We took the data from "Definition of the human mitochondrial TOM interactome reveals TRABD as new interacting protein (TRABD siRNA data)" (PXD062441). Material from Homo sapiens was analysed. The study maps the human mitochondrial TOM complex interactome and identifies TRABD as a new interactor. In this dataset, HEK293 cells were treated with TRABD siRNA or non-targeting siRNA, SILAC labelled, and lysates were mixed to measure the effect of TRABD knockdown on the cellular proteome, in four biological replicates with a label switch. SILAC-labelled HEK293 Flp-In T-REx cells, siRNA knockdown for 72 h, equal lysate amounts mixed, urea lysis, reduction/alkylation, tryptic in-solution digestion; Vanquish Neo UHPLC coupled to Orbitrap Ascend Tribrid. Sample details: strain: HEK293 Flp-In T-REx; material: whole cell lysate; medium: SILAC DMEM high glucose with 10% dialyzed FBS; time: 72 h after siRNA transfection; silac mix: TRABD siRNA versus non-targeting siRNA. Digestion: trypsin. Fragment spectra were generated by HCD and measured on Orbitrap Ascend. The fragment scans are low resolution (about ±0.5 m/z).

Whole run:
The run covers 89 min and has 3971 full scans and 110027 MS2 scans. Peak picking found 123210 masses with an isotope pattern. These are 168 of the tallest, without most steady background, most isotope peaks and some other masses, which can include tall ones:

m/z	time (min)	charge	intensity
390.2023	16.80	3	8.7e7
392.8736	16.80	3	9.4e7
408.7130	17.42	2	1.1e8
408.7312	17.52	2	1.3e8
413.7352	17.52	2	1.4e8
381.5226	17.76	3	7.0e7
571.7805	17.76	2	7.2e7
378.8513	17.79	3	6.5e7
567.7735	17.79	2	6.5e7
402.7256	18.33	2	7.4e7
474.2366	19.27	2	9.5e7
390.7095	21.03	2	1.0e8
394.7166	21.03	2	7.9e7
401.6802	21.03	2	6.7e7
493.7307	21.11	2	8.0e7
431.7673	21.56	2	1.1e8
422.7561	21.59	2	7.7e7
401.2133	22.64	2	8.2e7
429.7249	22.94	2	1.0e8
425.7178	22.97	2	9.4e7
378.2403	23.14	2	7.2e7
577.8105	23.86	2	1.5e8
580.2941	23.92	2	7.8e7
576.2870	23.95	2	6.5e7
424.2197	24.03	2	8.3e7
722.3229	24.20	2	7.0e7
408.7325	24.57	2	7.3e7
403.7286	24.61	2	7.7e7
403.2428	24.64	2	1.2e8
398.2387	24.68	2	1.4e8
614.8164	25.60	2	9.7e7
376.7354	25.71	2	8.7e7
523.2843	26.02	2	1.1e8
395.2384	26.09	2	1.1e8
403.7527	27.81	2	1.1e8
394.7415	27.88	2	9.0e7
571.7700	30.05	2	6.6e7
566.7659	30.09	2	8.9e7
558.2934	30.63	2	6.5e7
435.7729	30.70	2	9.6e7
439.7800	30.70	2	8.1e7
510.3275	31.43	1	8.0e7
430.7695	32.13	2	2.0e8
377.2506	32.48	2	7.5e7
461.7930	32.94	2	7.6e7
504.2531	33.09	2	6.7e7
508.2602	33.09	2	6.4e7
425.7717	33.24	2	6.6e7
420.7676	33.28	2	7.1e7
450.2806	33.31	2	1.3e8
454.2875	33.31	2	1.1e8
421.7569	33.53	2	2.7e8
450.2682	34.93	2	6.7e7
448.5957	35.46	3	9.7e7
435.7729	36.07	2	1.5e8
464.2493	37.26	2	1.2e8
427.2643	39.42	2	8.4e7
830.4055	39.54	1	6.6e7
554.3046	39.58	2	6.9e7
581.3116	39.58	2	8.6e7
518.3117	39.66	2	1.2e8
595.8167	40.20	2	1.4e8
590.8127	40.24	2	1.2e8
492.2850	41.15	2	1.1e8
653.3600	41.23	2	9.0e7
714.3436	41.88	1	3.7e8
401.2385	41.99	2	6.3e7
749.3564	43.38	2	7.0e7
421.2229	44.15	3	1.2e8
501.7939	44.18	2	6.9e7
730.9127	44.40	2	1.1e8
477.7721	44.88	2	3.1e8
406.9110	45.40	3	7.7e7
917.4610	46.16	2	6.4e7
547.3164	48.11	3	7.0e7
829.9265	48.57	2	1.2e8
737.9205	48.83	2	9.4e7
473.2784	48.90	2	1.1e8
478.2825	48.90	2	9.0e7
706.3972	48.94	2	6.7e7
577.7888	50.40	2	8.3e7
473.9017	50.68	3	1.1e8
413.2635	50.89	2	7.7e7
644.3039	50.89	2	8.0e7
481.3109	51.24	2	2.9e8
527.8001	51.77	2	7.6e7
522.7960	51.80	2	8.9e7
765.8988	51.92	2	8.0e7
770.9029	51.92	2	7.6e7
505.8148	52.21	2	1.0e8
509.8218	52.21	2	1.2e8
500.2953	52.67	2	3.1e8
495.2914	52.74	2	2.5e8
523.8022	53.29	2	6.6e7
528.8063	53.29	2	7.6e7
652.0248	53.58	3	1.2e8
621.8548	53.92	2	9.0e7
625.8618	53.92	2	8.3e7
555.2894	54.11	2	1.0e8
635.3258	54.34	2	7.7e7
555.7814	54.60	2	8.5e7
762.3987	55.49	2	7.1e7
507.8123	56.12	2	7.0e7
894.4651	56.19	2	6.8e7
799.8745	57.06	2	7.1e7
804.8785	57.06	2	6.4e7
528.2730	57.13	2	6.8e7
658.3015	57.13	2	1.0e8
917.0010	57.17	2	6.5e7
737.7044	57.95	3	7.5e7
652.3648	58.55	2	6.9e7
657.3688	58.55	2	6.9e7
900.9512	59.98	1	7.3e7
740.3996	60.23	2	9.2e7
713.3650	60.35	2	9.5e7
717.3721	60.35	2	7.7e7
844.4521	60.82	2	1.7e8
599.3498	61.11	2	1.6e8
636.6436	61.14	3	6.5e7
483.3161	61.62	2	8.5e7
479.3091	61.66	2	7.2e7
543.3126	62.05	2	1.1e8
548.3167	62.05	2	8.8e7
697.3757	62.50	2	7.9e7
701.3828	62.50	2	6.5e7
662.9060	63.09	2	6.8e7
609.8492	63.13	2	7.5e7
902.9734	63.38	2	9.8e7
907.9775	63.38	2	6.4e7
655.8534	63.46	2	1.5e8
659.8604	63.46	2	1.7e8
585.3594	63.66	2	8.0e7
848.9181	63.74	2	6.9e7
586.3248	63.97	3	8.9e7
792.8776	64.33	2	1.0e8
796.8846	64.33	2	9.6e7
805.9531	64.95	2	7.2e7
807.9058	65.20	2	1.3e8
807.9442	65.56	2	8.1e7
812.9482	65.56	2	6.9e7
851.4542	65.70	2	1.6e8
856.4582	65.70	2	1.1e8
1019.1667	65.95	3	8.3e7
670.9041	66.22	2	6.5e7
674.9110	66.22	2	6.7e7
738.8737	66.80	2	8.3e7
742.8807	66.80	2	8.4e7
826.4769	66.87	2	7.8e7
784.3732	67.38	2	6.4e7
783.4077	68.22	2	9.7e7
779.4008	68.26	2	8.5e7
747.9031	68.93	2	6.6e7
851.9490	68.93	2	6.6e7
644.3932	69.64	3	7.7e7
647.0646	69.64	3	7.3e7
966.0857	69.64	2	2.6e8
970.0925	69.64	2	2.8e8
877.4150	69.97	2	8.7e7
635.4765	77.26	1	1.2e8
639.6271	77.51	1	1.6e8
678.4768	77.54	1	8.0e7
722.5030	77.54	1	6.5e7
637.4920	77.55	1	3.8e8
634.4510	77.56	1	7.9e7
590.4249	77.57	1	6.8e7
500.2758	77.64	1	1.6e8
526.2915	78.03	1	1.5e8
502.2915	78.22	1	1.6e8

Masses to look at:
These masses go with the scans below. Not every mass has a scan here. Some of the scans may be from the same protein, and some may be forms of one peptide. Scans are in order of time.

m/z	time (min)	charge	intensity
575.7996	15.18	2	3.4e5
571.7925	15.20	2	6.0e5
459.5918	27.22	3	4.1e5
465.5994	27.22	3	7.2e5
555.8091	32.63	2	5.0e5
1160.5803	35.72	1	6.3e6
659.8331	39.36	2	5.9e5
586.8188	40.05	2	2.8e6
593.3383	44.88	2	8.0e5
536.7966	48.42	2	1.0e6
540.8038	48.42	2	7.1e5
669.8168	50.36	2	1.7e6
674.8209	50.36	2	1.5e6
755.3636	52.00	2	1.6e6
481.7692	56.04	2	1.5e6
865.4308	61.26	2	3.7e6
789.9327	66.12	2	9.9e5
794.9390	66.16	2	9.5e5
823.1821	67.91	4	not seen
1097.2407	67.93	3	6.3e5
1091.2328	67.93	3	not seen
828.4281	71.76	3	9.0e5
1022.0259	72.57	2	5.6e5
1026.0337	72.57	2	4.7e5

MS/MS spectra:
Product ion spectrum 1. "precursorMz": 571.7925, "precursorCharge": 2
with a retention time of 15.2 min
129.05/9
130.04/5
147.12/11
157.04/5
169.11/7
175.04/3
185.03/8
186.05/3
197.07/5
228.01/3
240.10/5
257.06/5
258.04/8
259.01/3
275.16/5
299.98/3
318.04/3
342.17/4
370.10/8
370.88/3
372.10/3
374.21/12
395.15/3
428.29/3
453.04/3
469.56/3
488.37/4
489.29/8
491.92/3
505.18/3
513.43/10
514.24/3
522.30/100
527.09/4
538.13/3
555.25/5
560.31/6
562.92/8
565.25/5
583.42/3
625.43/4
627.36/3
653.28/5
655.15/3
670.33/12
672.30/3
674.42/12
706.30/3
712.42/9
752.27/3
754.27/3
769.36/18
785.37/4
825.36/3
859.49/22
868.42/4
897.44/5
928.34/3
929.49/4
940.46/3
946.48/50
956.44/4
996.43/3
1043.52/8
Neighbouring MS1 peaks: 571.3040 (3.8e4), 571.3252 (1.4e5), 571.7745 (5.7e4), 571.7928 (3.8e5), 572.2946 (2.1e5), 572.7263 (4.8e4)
Match: VPSGQNADVQK
Chance of being right: 99%
From: N-alpha-acetyltransferase 50 (NAA50, Q9GZZ1)
Explained peaks: 129.05 y1-H2O, 147.12 y1, 169.11 a2, 197.07 b2, 275.16 y2, 374.21 y3, 489.29 y4, 513.43 y10-H2O++, 522.30 y10++, 560.31 y5, 565.25 b6-H2O, 583.42 b6, 674.42 y6, 752.27 b8-NH3, 769.36 b8, 785.37 y7-NH3, 859.49 y8, 868.42 b9, 929.49 y9-NH3, 946.48 y9, 996.43 b10, 1043.52 y10

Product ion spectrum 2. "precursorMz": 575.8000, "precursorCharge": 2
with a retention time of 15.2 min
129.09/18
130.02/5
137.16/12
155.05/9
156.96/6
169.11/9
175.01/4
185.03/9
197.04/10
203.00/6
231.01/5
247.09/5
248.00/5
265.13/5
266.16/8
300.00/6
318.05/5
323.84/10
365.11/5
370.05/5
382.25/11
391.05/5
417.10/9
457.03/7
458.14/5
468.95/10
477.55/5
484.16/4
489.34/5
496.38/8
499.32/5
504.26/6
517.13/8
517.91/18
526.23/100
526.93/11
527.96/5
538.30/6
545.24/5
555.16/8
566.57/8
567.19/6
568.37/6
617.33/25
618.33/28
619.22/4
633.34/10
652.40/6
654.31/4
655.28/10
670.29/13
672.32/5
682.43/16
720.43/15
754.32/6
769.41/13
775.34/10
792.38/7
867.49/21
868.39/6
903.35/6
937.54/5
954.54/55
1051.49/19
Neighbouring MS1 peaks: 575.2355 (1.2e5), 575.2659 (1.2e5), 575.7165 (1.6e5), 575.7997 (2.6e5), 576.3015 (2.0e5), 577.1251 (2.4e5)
Compared with scan 1, the neutral mass is about 8.01 Da heavier. Recurring here: scan 1's b2 and b8. Moved by the same mass: that scan's y1 to 155.05, y3 to 382.25, y5 to 568.37, y6 to 682.43, y8 to 867.49.
Match: VPSGQNADVQK(+8.01)
Chance of being right: 99%
From: N-alpha-acetyltransferase 50 (NAA50, Q9GZZ1)
Explained peaks: 137.16 y1-H2O, 155.05 y1, 169.11 a2, 197.04 b2, 265.13 y2-H2O, 266.16 b3-H2O or y2-NH3, 382.25 y3, 468.95 y9-H2O++ or b5, 526.23 y10++, 568.37 y5, 654.31 b7, 682.43 y6, 769.41 b8, 792.38 y7-H2O, 867.49 y8, 937.54 y9-NH3, 954.54 y9, 1051.49 y10

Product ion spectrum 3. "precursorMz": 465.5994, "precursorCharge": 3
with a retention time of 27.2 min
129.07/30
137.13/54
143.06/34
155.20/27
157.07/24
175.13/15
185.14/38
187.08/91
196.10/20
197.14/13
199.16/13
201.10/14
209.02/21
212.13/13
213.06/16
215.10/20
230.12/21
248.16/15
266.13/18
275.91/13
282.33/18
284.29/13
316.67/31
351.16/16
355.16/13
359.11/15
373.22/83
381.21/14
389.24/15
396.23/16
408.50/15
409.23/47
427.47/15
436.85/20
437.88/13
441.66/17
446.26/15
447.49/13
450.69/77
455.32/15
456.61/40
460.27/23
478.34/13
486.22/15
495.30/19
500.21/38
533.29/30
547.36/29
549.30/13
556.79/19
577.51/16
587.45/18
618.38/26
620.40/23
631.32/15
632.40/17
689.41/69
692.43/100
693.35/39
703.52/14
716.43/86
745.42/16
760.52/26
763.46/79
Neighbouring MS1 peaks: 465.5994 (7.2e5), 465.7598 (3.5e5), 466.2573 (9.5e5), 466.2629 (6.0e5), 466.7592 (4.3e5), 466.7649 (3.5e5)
Match: R(+10.01)IEPADAHVLQK(+8.01)
Chance of being right: 99%
From: N-alpha-acetyltransferase 50 (NAA50, Q9GZZ1)
Explained peaks: 137.13 y1-H2O, 155.20 y1, 381.21 a3, 396.23 y3, 409.23 b3, 450.69 b8++, 478.34 y4-NH3 or a4, 495.30 y4, 500.21 b9++, 556.79 b10++, 577.51 b5, 632.40 y5, 692.43 b6, 693.35 b6 iso1, 703.52 y6, 763.46 b7

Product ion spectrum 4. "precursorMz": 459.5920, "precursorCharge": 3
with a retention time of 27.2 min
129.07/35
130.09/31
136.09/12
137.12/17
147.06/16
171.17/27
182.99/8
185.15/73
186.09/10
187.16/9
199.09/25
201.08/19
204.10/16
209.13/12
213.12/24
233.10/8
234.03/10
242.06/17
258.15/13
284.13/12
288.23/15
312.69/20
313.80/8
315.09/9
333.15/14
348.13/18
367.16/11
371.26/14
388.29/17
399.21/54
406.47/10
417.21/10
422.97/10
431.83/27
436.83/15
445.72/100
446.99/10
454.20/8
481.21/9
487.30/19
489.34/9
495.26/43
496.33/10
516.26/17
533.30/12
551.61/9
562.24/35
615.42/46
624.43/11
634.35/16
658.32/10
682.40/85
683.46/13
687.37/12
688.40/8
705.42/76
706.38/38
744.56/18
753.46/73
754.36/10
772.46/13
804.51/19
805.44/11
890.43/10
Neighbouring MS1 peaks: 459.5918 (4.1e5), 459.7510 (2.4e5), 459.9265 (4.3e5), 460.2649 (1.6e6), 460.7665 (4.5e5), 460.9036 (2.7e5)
Match: RIEPADAHVLQK
Chance of being right: 99%
From: N-alpha-acetyltransferase 50 (NAA50, Q9GZZ1)
Explained peaks: 129.07 a1 or y1-H2O, 147.06 y1, 258.15 y2-NH3, 312.69 y5++, 371.26 a3 or y3-NH3, 388.29 y3, 399.21 b3, 445.72 b8++, 487.30 y4, 495.26 b9++, 624.43 y5, 682.40 b6, 683.46 b6 iso1, 753.46 b7, 754.36 b7 iso1, 890.43 b8

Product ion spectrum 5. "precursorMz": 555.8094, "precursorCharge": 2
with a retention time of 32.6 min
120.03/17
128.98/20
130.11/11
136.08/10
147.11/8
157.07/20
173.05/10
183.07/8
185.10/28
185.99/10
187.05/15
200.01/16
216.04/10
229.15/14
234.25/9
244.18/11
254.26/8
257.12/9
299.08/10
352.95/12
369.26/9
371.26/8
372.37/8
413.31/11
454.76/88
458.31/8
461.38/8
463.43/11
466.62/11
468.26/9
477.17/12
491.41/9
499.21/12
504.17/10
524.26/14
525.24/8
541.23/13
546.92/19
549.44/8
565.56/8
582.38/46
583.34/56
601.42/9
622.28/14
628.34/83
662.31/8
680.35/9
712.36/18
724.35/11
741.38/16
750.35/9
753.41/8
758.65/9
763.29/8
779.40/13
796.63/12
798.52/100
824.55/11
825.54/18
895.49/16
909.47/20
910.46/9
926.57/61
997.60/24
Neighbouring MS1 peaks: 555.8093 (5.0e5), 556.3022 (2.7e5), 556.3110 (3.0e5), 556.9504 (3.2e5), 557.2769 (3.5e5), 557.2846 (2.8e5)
Match: LAQGISQLDR(+10.01)
Chance of being right: 99%
From: Conserved oligomeric Golgi complex subunit 5 (COG5, Q9UP83)
Explained peaks: 157.07 a2, 185.10 y1 or b2, 371.26 y6++, 413.31 y3, 454.76 y8-H2O++, 524.26 y4-NH3, 541.23 y4, 546.92 precursor-H2O++, 628.34 y5, 680.35 b7-H2O, 724.35 y6-NH3, 741.38 y6, 798.52 y7, 909.47 b9-NH3 or y8-NH3, 926.57 y8, 997.60 y9

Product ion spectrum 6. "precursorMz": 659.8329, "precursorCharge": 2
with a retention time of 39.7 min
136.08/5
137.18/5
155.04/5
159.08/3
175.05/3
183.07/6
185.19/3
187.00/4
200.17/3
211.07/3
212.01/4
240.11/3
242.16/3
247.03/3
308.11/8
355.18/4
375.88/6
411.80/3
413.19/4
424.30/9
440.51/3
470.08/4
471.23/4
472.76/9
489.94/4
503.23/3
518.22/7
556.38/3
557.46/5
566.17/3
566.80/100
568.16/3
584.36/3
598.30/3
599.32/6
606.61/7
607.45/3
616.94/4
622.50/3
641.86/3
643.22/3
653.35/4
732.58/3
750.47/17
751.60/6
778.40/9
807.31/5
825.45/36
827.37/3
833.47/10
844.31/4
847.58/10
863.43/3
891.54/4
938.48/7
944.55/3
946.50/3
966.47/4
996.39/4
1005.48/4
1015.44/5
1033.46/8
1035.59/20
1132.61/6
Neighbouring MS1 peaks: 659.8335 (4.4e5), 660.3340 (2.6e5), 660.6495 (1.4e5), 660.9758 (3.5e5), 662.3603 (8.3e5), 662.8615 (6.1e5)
Match: GEPPLPEEDLSK(+8.01)
Chance of being right: 99%
From: Eukaryotic translation initiation factor 3 subunit H (EIF3H, O15372)
Explained peaks: 137.18 y1-H2O, 155.04 y1, 159.08 a2, 187.00 b2, 242.16 y2, 355.18 y3, 413.19 y7++, 566.80 y10++, 599.32 y5, 807.31 y7-H2O, 825.45 y7, 938.48 y8, 946.50 b9-H2O, 1035.59 y9, 1132.61 y10

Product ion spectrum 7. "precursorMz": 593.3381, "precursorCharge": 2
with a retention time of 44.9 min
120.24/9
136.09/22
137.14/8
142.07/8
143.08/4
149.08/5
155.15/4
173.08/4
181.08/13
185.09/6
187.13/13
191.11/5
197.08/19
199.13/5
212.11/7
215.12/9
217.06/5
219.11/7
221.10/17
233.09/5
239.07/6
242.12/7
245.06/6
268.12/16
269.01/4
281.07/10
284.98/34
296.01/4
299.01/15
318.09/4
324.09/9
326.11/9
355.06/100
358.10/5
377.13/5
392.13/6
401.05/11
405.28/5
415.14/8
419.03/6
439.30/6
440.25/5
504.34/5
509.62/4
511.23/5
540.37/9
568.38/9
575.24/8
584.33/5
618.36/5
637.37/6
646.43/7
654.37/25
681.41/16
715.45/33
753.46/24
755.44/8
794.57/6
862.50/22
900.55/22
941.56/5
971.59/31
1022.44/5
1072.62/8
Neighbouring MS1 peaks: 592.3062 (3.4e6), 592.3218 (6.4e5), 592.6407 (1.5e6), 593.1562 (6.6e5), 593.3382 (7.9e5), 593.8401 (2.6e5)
Match: LTAFVNTLNGK(+8.01)
Chance of being right: 99%
From: 26S proteasome non-ATPase regulatory subunit 4 (PSMD4, P55036) (or a close relative)
Explained peaks: 120.24 imm(F), 155.15 y1, 187.13 a2, 197.08 b2-H2O, 212.11 y2, 215.12 b2, 268.12 b3-H2O, 326.11 y3, 405.28 a4, 415.14 b4-H2O, 439.30 y4, 504.34 a5, 540.37 y5, 584.33 precursor-H2O++, 618.36 a6, 637.37 y6-NH3, 646.43 b6, 654.37 y6, 753.46 y7, 900.55 y8, 971.59 y9, 1072.62 y10

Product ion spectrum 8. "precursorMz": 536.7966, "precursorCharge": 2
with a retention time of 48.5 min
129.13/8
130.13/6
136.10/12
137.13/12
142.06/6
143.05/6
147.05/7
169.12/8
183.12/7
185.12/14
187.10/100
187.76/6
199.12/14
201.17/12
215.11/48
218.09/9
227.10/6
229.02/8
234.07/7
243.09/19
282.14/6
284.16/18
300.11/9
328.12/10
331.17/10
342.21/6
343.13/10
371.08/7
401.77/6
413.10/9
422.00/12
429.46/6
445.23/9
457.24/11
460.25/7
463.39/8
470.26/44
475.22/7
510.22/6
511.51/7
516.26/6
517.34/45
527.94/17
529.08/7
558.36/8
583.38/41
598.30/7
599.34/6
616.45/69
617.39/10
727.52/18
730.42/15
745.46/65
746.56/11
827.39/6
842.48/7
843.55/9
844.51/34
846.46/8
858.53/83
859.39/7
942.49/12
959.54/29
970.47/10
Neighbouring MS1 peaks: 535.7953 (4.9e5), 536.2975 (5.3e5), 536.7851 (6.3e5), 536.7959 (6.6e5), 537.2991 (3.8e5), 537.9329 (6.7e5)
Match: DVLEVGELAK
Chance of being right: 99%
From: N-alpha-acetyltransferase 50 (NAA50, Q9GZZ1)
Explained peaks: 129.13 y1-H2O, 147.05 y1, 187.10 a2, 201.17 y2-NH3, 215.11 b2, 218.09 y2, 328.12 b3, 331.17 y3, 457.24 b4, 460.25 y4, 517.34 y5, 527.94 precursor-H2O++, 598.30 y6-H2O, 616.45 y6, 617.39 y6 iso1, 727.52 y7-H2O, 745.46 y7, 746.56 y7 iso1, 858.53 y8, 859.39 y8 iso1

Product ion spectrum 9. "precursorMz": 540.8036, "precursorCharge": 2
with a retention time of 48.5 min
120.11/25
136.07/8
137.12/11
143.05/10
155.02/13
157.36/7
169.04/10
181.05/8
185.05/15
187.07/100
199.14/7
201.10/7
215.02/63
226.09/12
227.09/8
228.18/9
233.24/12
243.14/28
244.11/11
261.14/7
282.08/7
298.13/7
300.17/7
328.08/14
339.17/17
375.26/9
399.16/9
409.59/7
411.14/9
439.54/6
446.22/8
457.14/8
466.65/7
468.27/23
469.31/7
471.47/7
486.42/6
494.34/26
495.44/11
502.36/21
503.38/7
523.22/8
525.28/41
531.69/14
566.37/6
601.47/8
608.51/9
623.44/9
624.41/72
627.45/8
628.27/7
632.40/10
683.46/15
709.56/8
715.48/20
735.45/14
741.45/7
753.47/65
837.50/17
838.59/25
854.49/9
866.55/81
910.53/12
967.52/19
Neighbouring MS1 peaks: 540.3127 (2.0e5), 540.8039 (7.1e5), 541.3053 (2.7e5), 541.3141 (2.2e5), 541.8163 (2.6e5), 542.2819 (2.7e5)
Against scan 8, the neutral mass is about 8.01 Da heavier. Recurring here: scan 8's b2, b3 and b4. Shifted by that mass: that scan's y1 to 155.02, y2 to 226.09, y3 to 339.17, y4 to 468.27, y5 to 525.28.
Match: DVLEVGELAK(+8.01)
Chance of being right: 99%
From: N-alpha-acetyltransferase 50 (NAA50, Q9GZZ1)
Explained peaks: 137.12 y1-H2O, 155.02 y1, 187.07 a2, 215.02 b2, 226.09 y2, 300.17 a3, 328.08 b3, 339.17 y3, 457.14 b4, 468.27 y4, 469.31 y4 iso1, 525.28 y5, 531.69 precursor-H2O++, 624.41 y6, 753.47 y7, 866.55 y8

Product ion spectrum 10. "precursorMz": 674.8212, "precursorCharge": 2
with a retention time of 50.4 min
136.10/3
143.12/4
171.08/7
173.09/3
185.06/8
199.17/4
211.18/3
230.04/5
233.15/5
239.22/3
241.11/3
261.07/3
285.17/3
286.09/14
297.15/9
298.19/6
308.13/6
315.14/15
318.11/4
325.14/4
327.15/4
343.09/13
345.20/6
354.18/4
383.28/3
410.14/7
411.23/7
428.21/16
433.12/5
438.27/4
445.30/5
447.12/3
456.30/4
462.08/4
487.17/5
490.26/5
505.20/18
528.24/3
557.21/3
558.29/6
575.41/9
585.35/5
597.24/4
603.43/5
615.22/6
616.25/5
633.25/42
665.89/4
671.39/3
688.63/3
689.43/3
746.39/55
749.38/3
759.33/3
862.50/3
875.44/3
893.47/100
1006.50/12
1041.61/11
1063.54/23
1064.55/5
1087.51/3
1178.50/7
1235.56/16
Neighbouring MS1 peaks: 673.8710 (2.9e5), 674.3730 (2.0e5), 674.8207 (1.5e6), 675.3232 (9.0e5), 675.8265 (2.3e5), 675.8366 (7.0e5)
Match: LGDGLFLQC(+57.02)C(+57.02)R(+10.01)
Chance of being right: 99%
From: Isocitrate dehydrogenase [NAD] subunit gamma, mitochondrial (IDH3G, P51553)
Explained peaks: 143.12 a2, 171.08 b2, 185.06 y1, 286.09 b3, 315.14 a4, 325.14 b4-H2O, 327.15 y2-H2O, 343.09 b4, 345.20 y2, 428.21 a5, 438.27 b5-H2O, 456.30 b5, 487.17 y3-H2O, 505.20 y3, 575.41 a6, 585.35 b6-H2O, 603.43 b6, 615.22 y4-H2O, 633.25 y4, 665.89 precursor-H2O++, 746.39 y5, 875.44 y6-H2O, 893.47 y6, 1006.50 y7, 1063.54 y8, 1064.55 y8 iso1, 1178.50 y9, 1235.56 y10

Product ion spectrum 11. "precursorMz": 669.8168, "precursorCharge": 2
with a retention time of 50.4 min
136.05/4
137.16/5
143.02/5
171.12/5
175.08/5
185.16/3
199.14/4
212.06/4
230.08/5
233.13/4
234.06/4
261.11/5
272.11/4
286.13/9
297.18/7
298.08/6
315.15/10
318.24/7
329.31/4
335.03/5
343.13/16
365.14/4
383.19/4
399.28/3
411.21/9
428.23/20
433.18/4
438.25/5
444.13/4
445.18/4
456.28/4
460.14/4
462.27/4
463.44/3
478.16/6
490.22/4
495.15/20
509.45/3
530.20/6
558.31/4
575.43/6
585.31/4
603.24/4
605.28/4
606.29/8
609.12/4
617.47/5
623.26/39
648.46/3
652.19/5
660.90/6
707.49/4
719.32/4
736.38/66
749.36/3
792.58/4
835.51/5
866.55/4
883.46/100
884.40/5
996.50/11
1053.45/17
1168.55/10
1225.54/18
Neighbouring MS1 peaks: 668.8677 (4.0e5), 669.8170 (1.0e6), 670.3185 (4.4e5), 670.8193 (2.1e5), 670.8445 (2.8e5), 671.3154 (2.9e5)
Against scan 10, the neutral mass is about 10.01 Da lighter. Recurring here: scan 10's b2, b3, b4, b5 and b6. Moved by the same mass: that scan's y1 to 175.08, y2 to 335.03, y3 to 495.15, y4 to 623.26, y5 to 736.38.
Match: LGDGLFLQC(+57.02)C(+57.02)R
Chance of being right: 99%
From: Isocitrate dehydrogenase [NAD] subunit gamma, mitochondrial (IDH3G, P51553)
Explained peaks: 143.02 a2, 171.12 b2, 175.08 y1, 286.13 b3, 315.15 a4, 335.03 y2, 343.13 b4, 428.23 a5, 438.25 b5-H2O, 456.28 b5, 478.16 y3-NH3, 495.15 y3, 585.31 b6-H2O, 603.24 b6, 605.28 y4-H2O, 606.29 y4-NH3, 623.26 y4, 660.90 precursor-H2O++, 719.32 y5-NH3, 736.38 y5, 883.46 y6, 884.40 y6 iso1, 996.50 y7, 1053.45 y8, 1168.55 y9, 1225.54 y10

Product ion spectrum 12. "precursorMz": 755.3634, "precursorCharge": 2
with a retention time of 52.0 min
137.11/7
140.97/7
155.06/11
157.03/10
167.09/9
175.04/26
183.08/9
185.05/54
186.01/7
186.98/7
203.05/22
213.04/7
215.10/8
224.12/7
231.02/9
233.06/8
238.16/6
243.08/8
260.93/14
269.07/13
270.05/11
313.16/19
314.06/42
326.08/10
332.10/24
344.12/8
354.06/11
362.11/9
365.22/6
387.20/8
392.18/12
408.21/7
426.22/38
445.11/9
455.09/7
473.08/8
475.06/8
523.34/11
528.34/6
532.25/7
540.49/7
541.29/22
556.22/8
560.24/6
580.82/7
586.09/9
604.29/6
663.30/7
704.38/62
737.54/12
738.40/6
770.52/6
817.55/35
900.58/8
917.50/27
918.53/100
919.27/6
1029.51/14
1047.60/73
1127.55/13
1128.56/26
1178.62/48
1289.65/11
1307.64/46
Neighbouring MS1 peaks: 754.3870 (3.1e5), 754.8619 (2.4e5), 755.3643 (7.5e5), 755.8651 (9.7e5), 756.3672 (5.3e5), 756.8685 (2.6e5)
Match: TTEMETIYDLGTK(+8.01)
Chance of being right: 99%
From: RuvB-like 2 (RUVBL2, Q9Y230)
Explained peaks: 137.11 y1-H2O, 155.06 y1, 175.04 a2, 185.05 b2-H2O, 203.05 b2, 238.16 y2-H2O, 313.16 y3, 314.06 b3-H2O, 332.10 b3, 408.21 y4-H2O, 426.22 y4, 445.11 b4-H2O, 523.34 y5-H2O, 541.29 y5, 580.82 y10-H2O++, 704.38 y6, 817.55 y7, 900.58 y8-H2O, 918.53 y8, 1029.51 y9-H2O, 1047.60 y9, 1178.62 y10, 1289.65 y11-H2O, 1307.64 y11

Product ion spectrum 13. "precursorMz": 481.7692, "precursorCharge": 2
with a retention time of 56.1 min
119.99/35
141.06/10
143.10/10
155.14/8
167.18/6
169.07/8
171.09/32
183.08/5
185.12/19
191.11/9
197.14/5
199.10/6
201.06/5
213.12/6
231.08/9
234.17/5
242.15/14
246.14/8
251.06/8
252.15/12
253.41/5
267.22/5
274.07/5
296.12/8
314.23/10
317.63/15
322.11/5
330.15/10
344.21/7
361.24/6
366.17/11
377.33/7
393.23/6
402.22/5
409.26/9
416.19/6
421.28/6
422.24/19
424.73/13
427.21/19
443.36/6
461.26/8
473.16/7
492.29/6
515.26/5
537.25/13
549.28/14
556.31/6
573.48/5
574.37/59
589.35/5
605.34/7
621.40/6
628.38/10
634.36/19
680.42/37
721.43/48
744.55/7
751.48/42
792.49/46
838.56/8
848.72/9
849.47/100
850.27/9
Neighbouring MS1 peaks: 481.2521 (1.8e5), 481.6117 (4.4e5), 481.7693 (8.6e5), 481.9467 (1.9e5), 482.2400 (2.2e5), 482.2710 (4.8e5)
Match: LGAFFLER(+10.01)
Chance of being right: 99%
From: DNA replication complex GINS protein PSF3 (GINS3, Q9BRX5)
Explained peaks: 119.99 imm(F), 143.10 a2, 167.18 y1-H2O, 171.09 b2, 185.12 y1, 242.15 b3, 296.12 y2-H2O, 314.23 y2, 409.26 y3-H2O, 427.21 y3, 556.31 y4-H2O, 574.37 y4, 621.40 a6, 721.43 y5, 792.49 y6, 849.47 y7

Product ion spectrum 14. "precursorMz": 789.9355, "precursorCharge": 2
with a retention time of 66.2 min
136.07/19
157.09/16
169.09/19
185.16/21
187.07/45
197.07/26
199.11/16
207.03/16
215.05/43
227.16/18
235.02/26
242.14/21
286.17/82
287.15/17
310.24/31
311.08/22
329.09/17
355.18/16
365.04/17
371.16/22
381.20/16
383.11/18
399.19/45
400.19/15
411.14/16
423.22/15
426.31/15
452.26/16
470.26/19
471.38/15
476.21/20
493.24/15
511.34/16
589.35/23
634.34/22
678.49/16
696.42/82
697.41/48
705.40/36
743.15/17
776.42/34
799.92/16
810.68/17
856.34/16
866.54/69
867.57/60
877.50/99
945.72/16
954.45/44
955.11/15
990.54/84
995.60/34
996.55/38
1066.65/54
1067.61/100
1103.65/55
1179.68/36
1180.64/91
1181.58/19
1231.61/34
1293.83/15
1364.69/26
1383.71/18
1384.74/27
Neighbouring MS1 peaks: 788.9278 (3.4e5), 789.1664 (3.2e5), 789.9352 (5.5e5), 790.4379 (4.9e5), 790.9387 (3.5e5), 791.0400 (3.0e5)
Match: YAIQLITAASLVC(+57.02)R
Chance of being right: 99%
From: RuvB-like 2 (RUVBL2, Q9Y230)
Explained peaks: 157.09 y1-H2O, 207.03 a2, 235.02 b2, 476.21 b4, 589.35 b5, 634.34 y5, 705.40 y6, 776.42 y7, 877.50 y8, 990.54 y9, 1103.65 y10, 1231.61 y11

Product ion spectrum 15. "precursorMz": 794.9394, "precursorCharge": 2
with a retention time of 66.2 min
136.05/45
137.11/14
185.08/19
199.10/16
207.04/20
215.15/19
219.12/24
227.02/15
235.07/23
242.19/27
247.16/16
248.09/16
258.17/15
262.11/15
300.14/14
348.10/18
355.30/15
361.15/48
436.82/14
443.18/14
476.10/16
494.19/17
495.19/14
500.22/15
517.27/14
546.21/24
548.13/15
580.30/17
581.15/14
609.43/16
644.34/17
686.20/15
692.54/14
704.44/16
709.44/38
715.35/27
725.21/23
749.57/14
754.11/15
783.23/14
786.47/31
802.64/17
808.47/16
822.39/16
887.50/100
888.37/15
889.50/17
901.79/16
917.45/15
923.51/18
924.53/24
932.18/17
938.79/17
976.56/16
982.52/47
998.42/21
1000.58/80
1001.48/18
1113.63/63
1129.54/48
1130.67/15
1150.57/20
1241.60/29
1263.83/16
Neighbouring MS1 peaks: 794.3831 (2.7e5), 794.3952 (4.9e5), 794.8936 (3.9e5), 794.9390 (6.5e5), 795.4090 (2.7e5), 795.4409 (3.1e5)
Compared with scan 14, this peptide measures about 10.01 Da heavier. Shared peaks include that scan's b2 and b4. Shifted by that mass: scan 14's y5 to 644.34, y6 to 715.35, y7 to 786.47, y8 to 887.50, y9 to 1000.58.
Match: YAIQLITAASLVC(+57.02)R(+10.01)
Chance of being right: 99%
From: RuvB-like 2 (RUVBL2, Q9Y230)
Explained peaks: 185.08 y1, 207.04 a2, 235.07 b2, 348.10 b3, 476.10 b4, 644.34 y5, 715.35 y6, 786.47 y7, 887.50 y8, 888.37 y8 iso1, 1000.58 y9, 1001.48 y9 iso1, 1113.63 y10, 1241.60 y11

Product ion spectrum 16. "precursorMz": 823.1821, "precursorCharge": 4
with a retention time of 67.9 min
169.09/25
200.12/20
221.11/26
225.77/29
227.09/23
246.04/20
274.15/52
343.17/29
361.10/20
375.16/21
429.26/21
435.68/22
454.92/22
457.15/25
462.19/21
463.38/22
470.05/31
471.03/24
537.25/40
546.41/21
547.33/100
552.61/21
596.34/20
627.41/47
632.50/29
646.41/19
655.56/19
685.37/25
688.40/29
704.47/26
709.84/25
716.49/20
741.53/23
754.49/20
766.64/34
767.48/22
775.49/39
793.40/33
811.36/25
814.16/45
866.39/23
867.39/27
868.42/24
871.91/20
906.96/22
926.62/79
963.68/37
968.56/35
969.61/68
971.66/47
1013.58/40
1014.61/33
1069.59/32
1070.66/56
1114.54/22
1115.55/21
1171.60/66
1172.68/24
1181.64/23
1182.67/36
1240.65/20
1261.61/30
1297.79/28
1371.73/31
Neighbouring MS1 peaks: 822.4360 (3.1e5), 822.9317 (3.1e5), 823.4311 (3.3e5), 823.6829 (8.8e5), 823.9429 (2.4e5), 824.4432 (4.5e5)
Match: K(+8.01)PAAGLSAAPVPTAPAAGAPLMDFGNDFVPPAPR(+10.01)
Chance of being right: 90%
From: Reticulon-4 (RTN4, Q9NQC3)
Explained peaks: 225.77 y4++, 274.15 y5++ or b6++, 454.92 y8++, 546.41 b6, 547.33 y5, 646.41 y6, 704.47 b8, 775.49 b9, 793.40 y7, 971.66 b11, 1182.67 b26-H2O++, 1240.65 b14

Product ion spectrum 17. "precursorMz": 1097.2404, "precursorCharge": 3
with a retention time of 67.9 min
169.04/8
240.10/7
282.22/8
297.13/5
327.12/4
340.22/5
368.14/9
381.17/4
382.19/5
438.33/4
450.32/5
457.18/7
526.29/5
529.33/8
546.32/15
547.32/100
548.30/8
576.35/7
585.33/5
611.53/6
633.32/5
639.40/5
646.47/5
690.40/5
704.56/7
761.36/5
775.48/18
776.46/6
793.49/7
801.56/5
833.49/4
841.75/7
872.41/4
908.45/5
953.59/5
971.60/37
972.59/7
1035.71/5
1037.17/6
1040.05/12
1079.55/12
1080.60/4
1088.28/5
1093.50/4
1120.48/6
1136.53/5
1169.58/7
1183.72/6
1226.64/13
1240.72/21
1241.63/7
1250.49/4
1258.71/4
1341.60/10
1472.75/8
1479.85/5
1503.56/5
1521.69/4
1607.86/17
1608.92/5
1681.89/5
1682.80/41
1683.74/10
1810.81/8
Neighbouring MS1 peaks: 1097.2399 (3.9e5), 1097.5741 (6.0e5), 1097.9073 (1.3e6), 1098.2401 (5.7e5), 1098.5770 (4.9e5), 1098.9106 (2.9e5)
Same neutral mass as scan 16, at another charge and at about the same time. Shared peaks include scan 16's b6, b8, b9, b11, b14, y5, y6 and y7.
Match: K(+8.01)PAAGLSAAPVPTAPAAGAPLMDFGNDFVPPAPR(+10.01)
Chance of being right: 99%
From: Reticulon-4 (RTN4, Q9NQC3)
Explained peaks: 282.22 y2, 450.32 y4, 529.33 y5-H2O or b6-NH3, 546.32 b6, 547.32 y5, 548.30 y5 iso1, 585.33 b13++, 633.32 b7, 646.47 y6, 704.56 b8, 775.48 b9, 793.49 y7, 872.41 b10, 908.45 y8, 953.59 b11-H2O, 971.60 b11, 972.59 b11 iso1, 1079.55 y10, 1080.60 y10 iso1, 1169.58 b13, 1226.64 y11, 1240.72 b14, 1241.63 b14 iso1, 1341.60 y12, 1472.75 y13, 1479.85 b17, 1607.86 b19, 1608.92 b19 iso1, 1682.80 y15, 1683.74 y15 iso1, 1810.81 y17

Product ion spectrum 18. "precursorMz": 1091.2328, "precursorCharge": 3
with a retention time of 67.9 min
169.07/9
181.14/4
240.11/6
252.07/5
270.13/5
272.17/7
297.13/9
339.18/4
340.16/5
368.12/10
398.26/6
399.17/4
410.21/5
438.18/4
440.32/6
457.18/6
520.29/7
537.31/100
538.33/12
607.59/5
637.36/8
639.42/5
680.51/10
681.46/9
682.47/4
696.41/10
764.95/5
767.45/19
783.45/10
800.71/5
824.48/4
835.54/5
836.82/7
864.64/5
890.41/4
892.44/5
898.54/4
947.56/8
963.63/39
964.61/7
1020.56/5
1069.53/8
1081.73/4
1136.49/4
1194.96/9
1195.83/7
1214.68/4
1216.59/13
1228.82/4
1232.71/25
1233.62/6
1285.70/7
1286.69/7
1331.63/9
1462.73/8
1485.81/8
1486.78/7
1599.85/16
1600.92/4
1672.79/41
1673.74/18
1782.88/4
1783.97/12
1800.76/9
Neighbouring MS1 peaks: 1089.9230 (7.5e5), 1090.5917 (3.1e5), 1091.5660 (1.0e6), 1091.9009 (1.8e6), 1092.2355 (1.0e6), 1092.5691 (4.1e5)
Match: KPAAGLSAAPVPTAPAAGAPLMDFGNDFVPPAPR
Chance of being right: 99%
From: Reticulon-4 (RTN4, Q9NQC3)
Explained peaks: 272.17 y2, 297.13 b3, 368.12 b4, 440.32 y4, 537.31 y5, 696.41 b8, 764.95 b18++, 767.45 b9, 783.45 y7, 800.71 b19++, 836.82 y15++, 898.54 y8, 963.63 b11, 964.61 b11 iso1, 1020.56 y20++, 1069.53 y10, 1214.68 b14-H2O, 1216.59 y11, 1232.71 b14, 1233.62 b14 iso1, 1331.63 y12, 1462.73 y13, 1599.85 b19, 1600.92 b19 iso1, 1672.79 y15, 1673.74 y15 iso1, 1782.88 y17-H2O, 1800.76 y17

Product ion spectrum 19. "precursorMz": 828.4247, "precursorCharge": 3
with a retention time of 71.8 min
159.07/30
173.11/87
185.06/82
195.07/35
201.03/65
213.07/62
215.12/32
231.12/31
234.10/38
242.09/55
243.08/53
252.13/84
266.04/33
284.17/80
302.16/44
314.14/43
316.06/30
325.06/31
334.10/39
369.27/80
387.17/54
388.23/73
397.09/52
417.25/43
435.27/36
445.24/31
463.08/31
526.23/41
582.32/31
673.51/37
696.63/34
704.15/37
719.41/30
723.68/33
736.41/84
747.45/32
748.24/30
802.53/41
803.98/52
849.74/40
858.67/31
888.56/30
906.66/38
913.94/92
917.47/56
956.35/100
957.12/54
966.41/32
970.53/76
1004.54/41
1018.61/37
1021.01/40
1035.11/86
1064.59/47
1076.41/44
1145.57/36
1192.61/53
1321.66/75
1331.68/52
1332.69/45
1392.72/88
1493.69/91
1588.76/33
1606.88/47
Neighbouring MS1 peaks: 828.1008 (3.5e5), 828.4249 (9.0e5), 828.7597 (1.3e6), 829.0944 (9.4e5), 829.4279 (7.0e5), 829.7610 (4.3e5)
Match: ETAIELGYLTAEQFDEWVK(+8.01)PK(+8.01)
Chance of being right: 99%
From: Fumarate hydratase, mitochondrial (FH, P07954)
Explained peaks: 159.07 imm(W), 213.07 b2-H2O, 231.12 b2, 234.10 y2-H2O, 252.13 y2, 302.16 b3, 388.23 y3, 526.23 b5-H2O, 673.51 y5, 747.45 y12++, 802.53 y6, 803.98 y13++, 913.94 y15++, 917.47 y7, 970.53 y16++, 1035.11 y17++, 1064.59 y8, 1192.61 y9, 1321.66 y10, 1392.72 y11, 1493.69 y12, 1606.88 y13

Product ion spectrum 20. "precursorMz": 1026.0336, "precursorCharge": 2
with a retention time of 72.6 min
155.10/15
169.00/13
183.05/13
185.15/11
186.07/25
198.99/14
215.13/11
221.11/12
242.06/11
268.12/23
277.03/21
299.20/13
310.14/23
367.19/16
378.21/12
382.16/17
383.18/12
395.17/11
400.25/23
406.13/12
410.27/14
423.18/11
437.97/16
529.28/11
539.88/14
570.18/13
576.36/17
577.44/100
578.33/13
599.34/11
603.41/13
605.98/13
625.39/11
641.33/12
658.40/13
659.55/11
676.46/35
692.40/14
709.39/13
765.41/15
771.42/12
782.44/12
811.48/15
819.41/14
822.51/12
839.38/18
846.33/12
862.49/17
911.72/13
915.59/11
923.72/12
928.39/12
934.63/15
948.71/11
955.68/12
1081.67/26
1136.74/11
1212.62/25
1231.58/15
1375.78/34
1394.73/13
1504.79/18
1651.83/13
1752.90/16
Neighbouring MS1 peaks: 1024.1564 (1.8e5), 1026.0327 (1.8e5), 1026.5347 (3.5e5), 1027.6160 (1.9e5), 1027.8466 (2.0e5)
Match: ANITFEYMFEEVPIVIK(+8.01)
Chance of being right: 99%
From: Eukaryotic translation initiation factor 3 subunit H (EIF3H, O15372)
Explained peaks: 155.10 y1, 169.00 b2-NH3, 186.07 b2, 268.12 y2, 299.20 b3, 367.19 y3, 382.16 b4-H2O, 400.25 b4, 529.28 b5-H2O, 577.44 y5, 578.33 y5 iso1, 658.40 b6-H2O or y6-H2O, 676.46 y6, 811.48 a7, 822.51 b7-NH3, 839.38 b7, 934.63 y8, 1081.67 y9, 1212.62 y10, 1375.78 y11, 1504.79 y12, 1651.83 y13, 1752.90 y14

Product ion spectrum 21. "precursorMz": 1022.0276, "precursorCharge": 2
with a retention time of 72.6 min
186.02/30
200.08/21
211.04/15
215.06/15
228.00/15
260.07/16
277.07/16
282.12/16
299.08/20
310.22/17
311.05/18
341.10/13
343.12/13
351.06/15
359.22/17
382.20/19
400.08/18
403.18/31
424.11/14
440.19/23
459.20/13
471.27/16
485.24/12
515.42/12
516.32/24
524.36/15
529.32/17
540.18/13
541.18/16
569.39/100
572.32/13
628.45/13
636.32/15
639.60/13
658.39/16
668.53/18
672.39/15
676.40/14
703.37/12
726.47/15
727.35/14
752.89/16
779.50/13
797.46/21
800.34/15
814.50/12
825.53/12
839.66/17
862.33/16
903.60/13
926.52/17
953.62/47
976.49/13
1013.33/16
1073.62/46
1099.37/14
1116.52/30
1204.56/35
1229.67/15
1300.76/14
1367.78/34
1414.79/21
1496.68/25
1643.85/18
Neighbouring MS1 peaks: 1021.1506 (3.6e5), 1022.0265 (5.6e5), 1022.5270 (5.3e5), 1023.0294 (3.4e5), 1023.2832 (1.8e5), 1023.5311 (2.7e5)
Against scan 20, this peptide measures about 8.01 Da lighter. The peaks in common include that scan's b2, b3 and b4. Shifted by that mass: scan 20's y2 to 260.07, y3 to 359.22, y5 to 569.39, y6 to 668.53, y8 to 926.52.
Match: ANITFEYMFEEVPIVIK
Chance of being right: 99%
From: Eukaryotic translation initiation factor 3 subunit H (EIF3H, O15372)
Explained peaks: 186.02 b2, 260.07 y2, 282.12 b3-NH3, 299.08 b3, 359.22 y3, 382.20 b4-H2O, 400.08 b4, 529.32 b5-H2O, 569.39 y5, 668.53 y6, 676.40 b6, 779.50 y7-H2O, 797.46 y7, 926.52 y8, 1073.62 y9, 1099.37 b9-H2O, 1204.56 y10, 1367.78 y11, 1496.68 y12, 1643.85 y13

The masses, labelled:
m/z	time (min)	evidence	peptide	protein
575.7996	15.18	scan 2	VPSGQNADVQK(+8.01)	NAA50
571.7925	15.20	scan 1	VPSGQNADVQK	NAA50
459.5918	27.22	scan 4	RIEPADAHVLQK	NAA50
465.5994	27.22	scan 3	R(+10.01)IEPADAHVLQK(+8.01)	NAA50
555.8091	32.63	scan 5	LAQGISQLDR(+10.01)	COG5
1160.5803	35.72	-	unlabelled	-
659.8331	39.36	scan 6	GEPPLPEEDLSK(+8.01)	EIF3H
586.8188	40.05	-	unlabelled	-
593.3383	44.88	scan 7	LTAFVNTLNGK(+8.01)	PSMD4 (or a close relative)
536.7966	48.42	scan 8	DVLEVGELAK	NAA50
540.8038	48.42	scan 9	DVLEVGELAK(+8.01)	NAA50
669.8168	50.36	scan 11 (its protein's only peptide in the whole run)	LGDGLFLQC(+57.02)C(+57.02)R	IDH3G (rests on one peptide)
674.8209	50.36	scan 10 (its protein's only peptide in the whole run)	LGDGLFLQC(+57.02)C(+57.02)R(+10.01)	IDH3G (rests on one peptide)
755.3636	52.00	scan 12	TTEMETIYDLGTK(+8.01)	RUVBL2
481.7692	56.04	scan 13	LGAFFLER(+10.01)	GINS3
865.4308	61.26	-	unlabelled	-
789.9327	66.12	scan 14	YAIQLITAASLVC(+57.02)R	RUVBL2
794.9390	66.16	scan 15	YAIQLITAASLVC(+57.02)R(+10.01)	RUVBL2
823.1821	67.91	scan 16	K(+8.01)PAAGLSAAPVPTAPAAGAPLMDFGNDFVPPAPR(+10.01)	RTN4
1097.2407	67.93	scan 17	K(+8.01)PAAGLSAAPVPTAPAAGAPLMDFGNDFVPPAPR(+10.01)	RTN4
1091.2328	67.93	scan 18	KPAAGLSAAPVPTAPAAGAPLMDFGNDFVPPAPR	RTN4
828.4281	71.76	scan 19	ETAIELGYLTAEQFDEWVK(+8.01)PK(+8.01)	FH
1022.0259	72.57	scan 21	ANITFEYMFEEVPIVIK	EIF3H
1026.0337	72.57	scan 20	ANITFEYMFEEVPIVIK(+8.01)	EIF3H

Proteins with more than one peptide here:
- Scans 1, 2, 3, 4, 8 and 9: 3 peptides of N-alpha-acetyltransferase 50 (NAA50, Q9GZZ1). These scans cover residues 38-47, 141-152 and 156-166 of its 169 residues.
- Scans 6, 20 and 21: 2 peptides of Eukaryotic translation initiation factor 3 subunit H (EIF3H, O15372). These scans cover residues 190-206 and 292-303 of its 352 residues.
- Scans 12, 14 and 15: 2 peptides of RuvB-like 2 (RUVBL2, Q9Y230). These scans cover residues 165-177 and 401-414 of its 463 residues.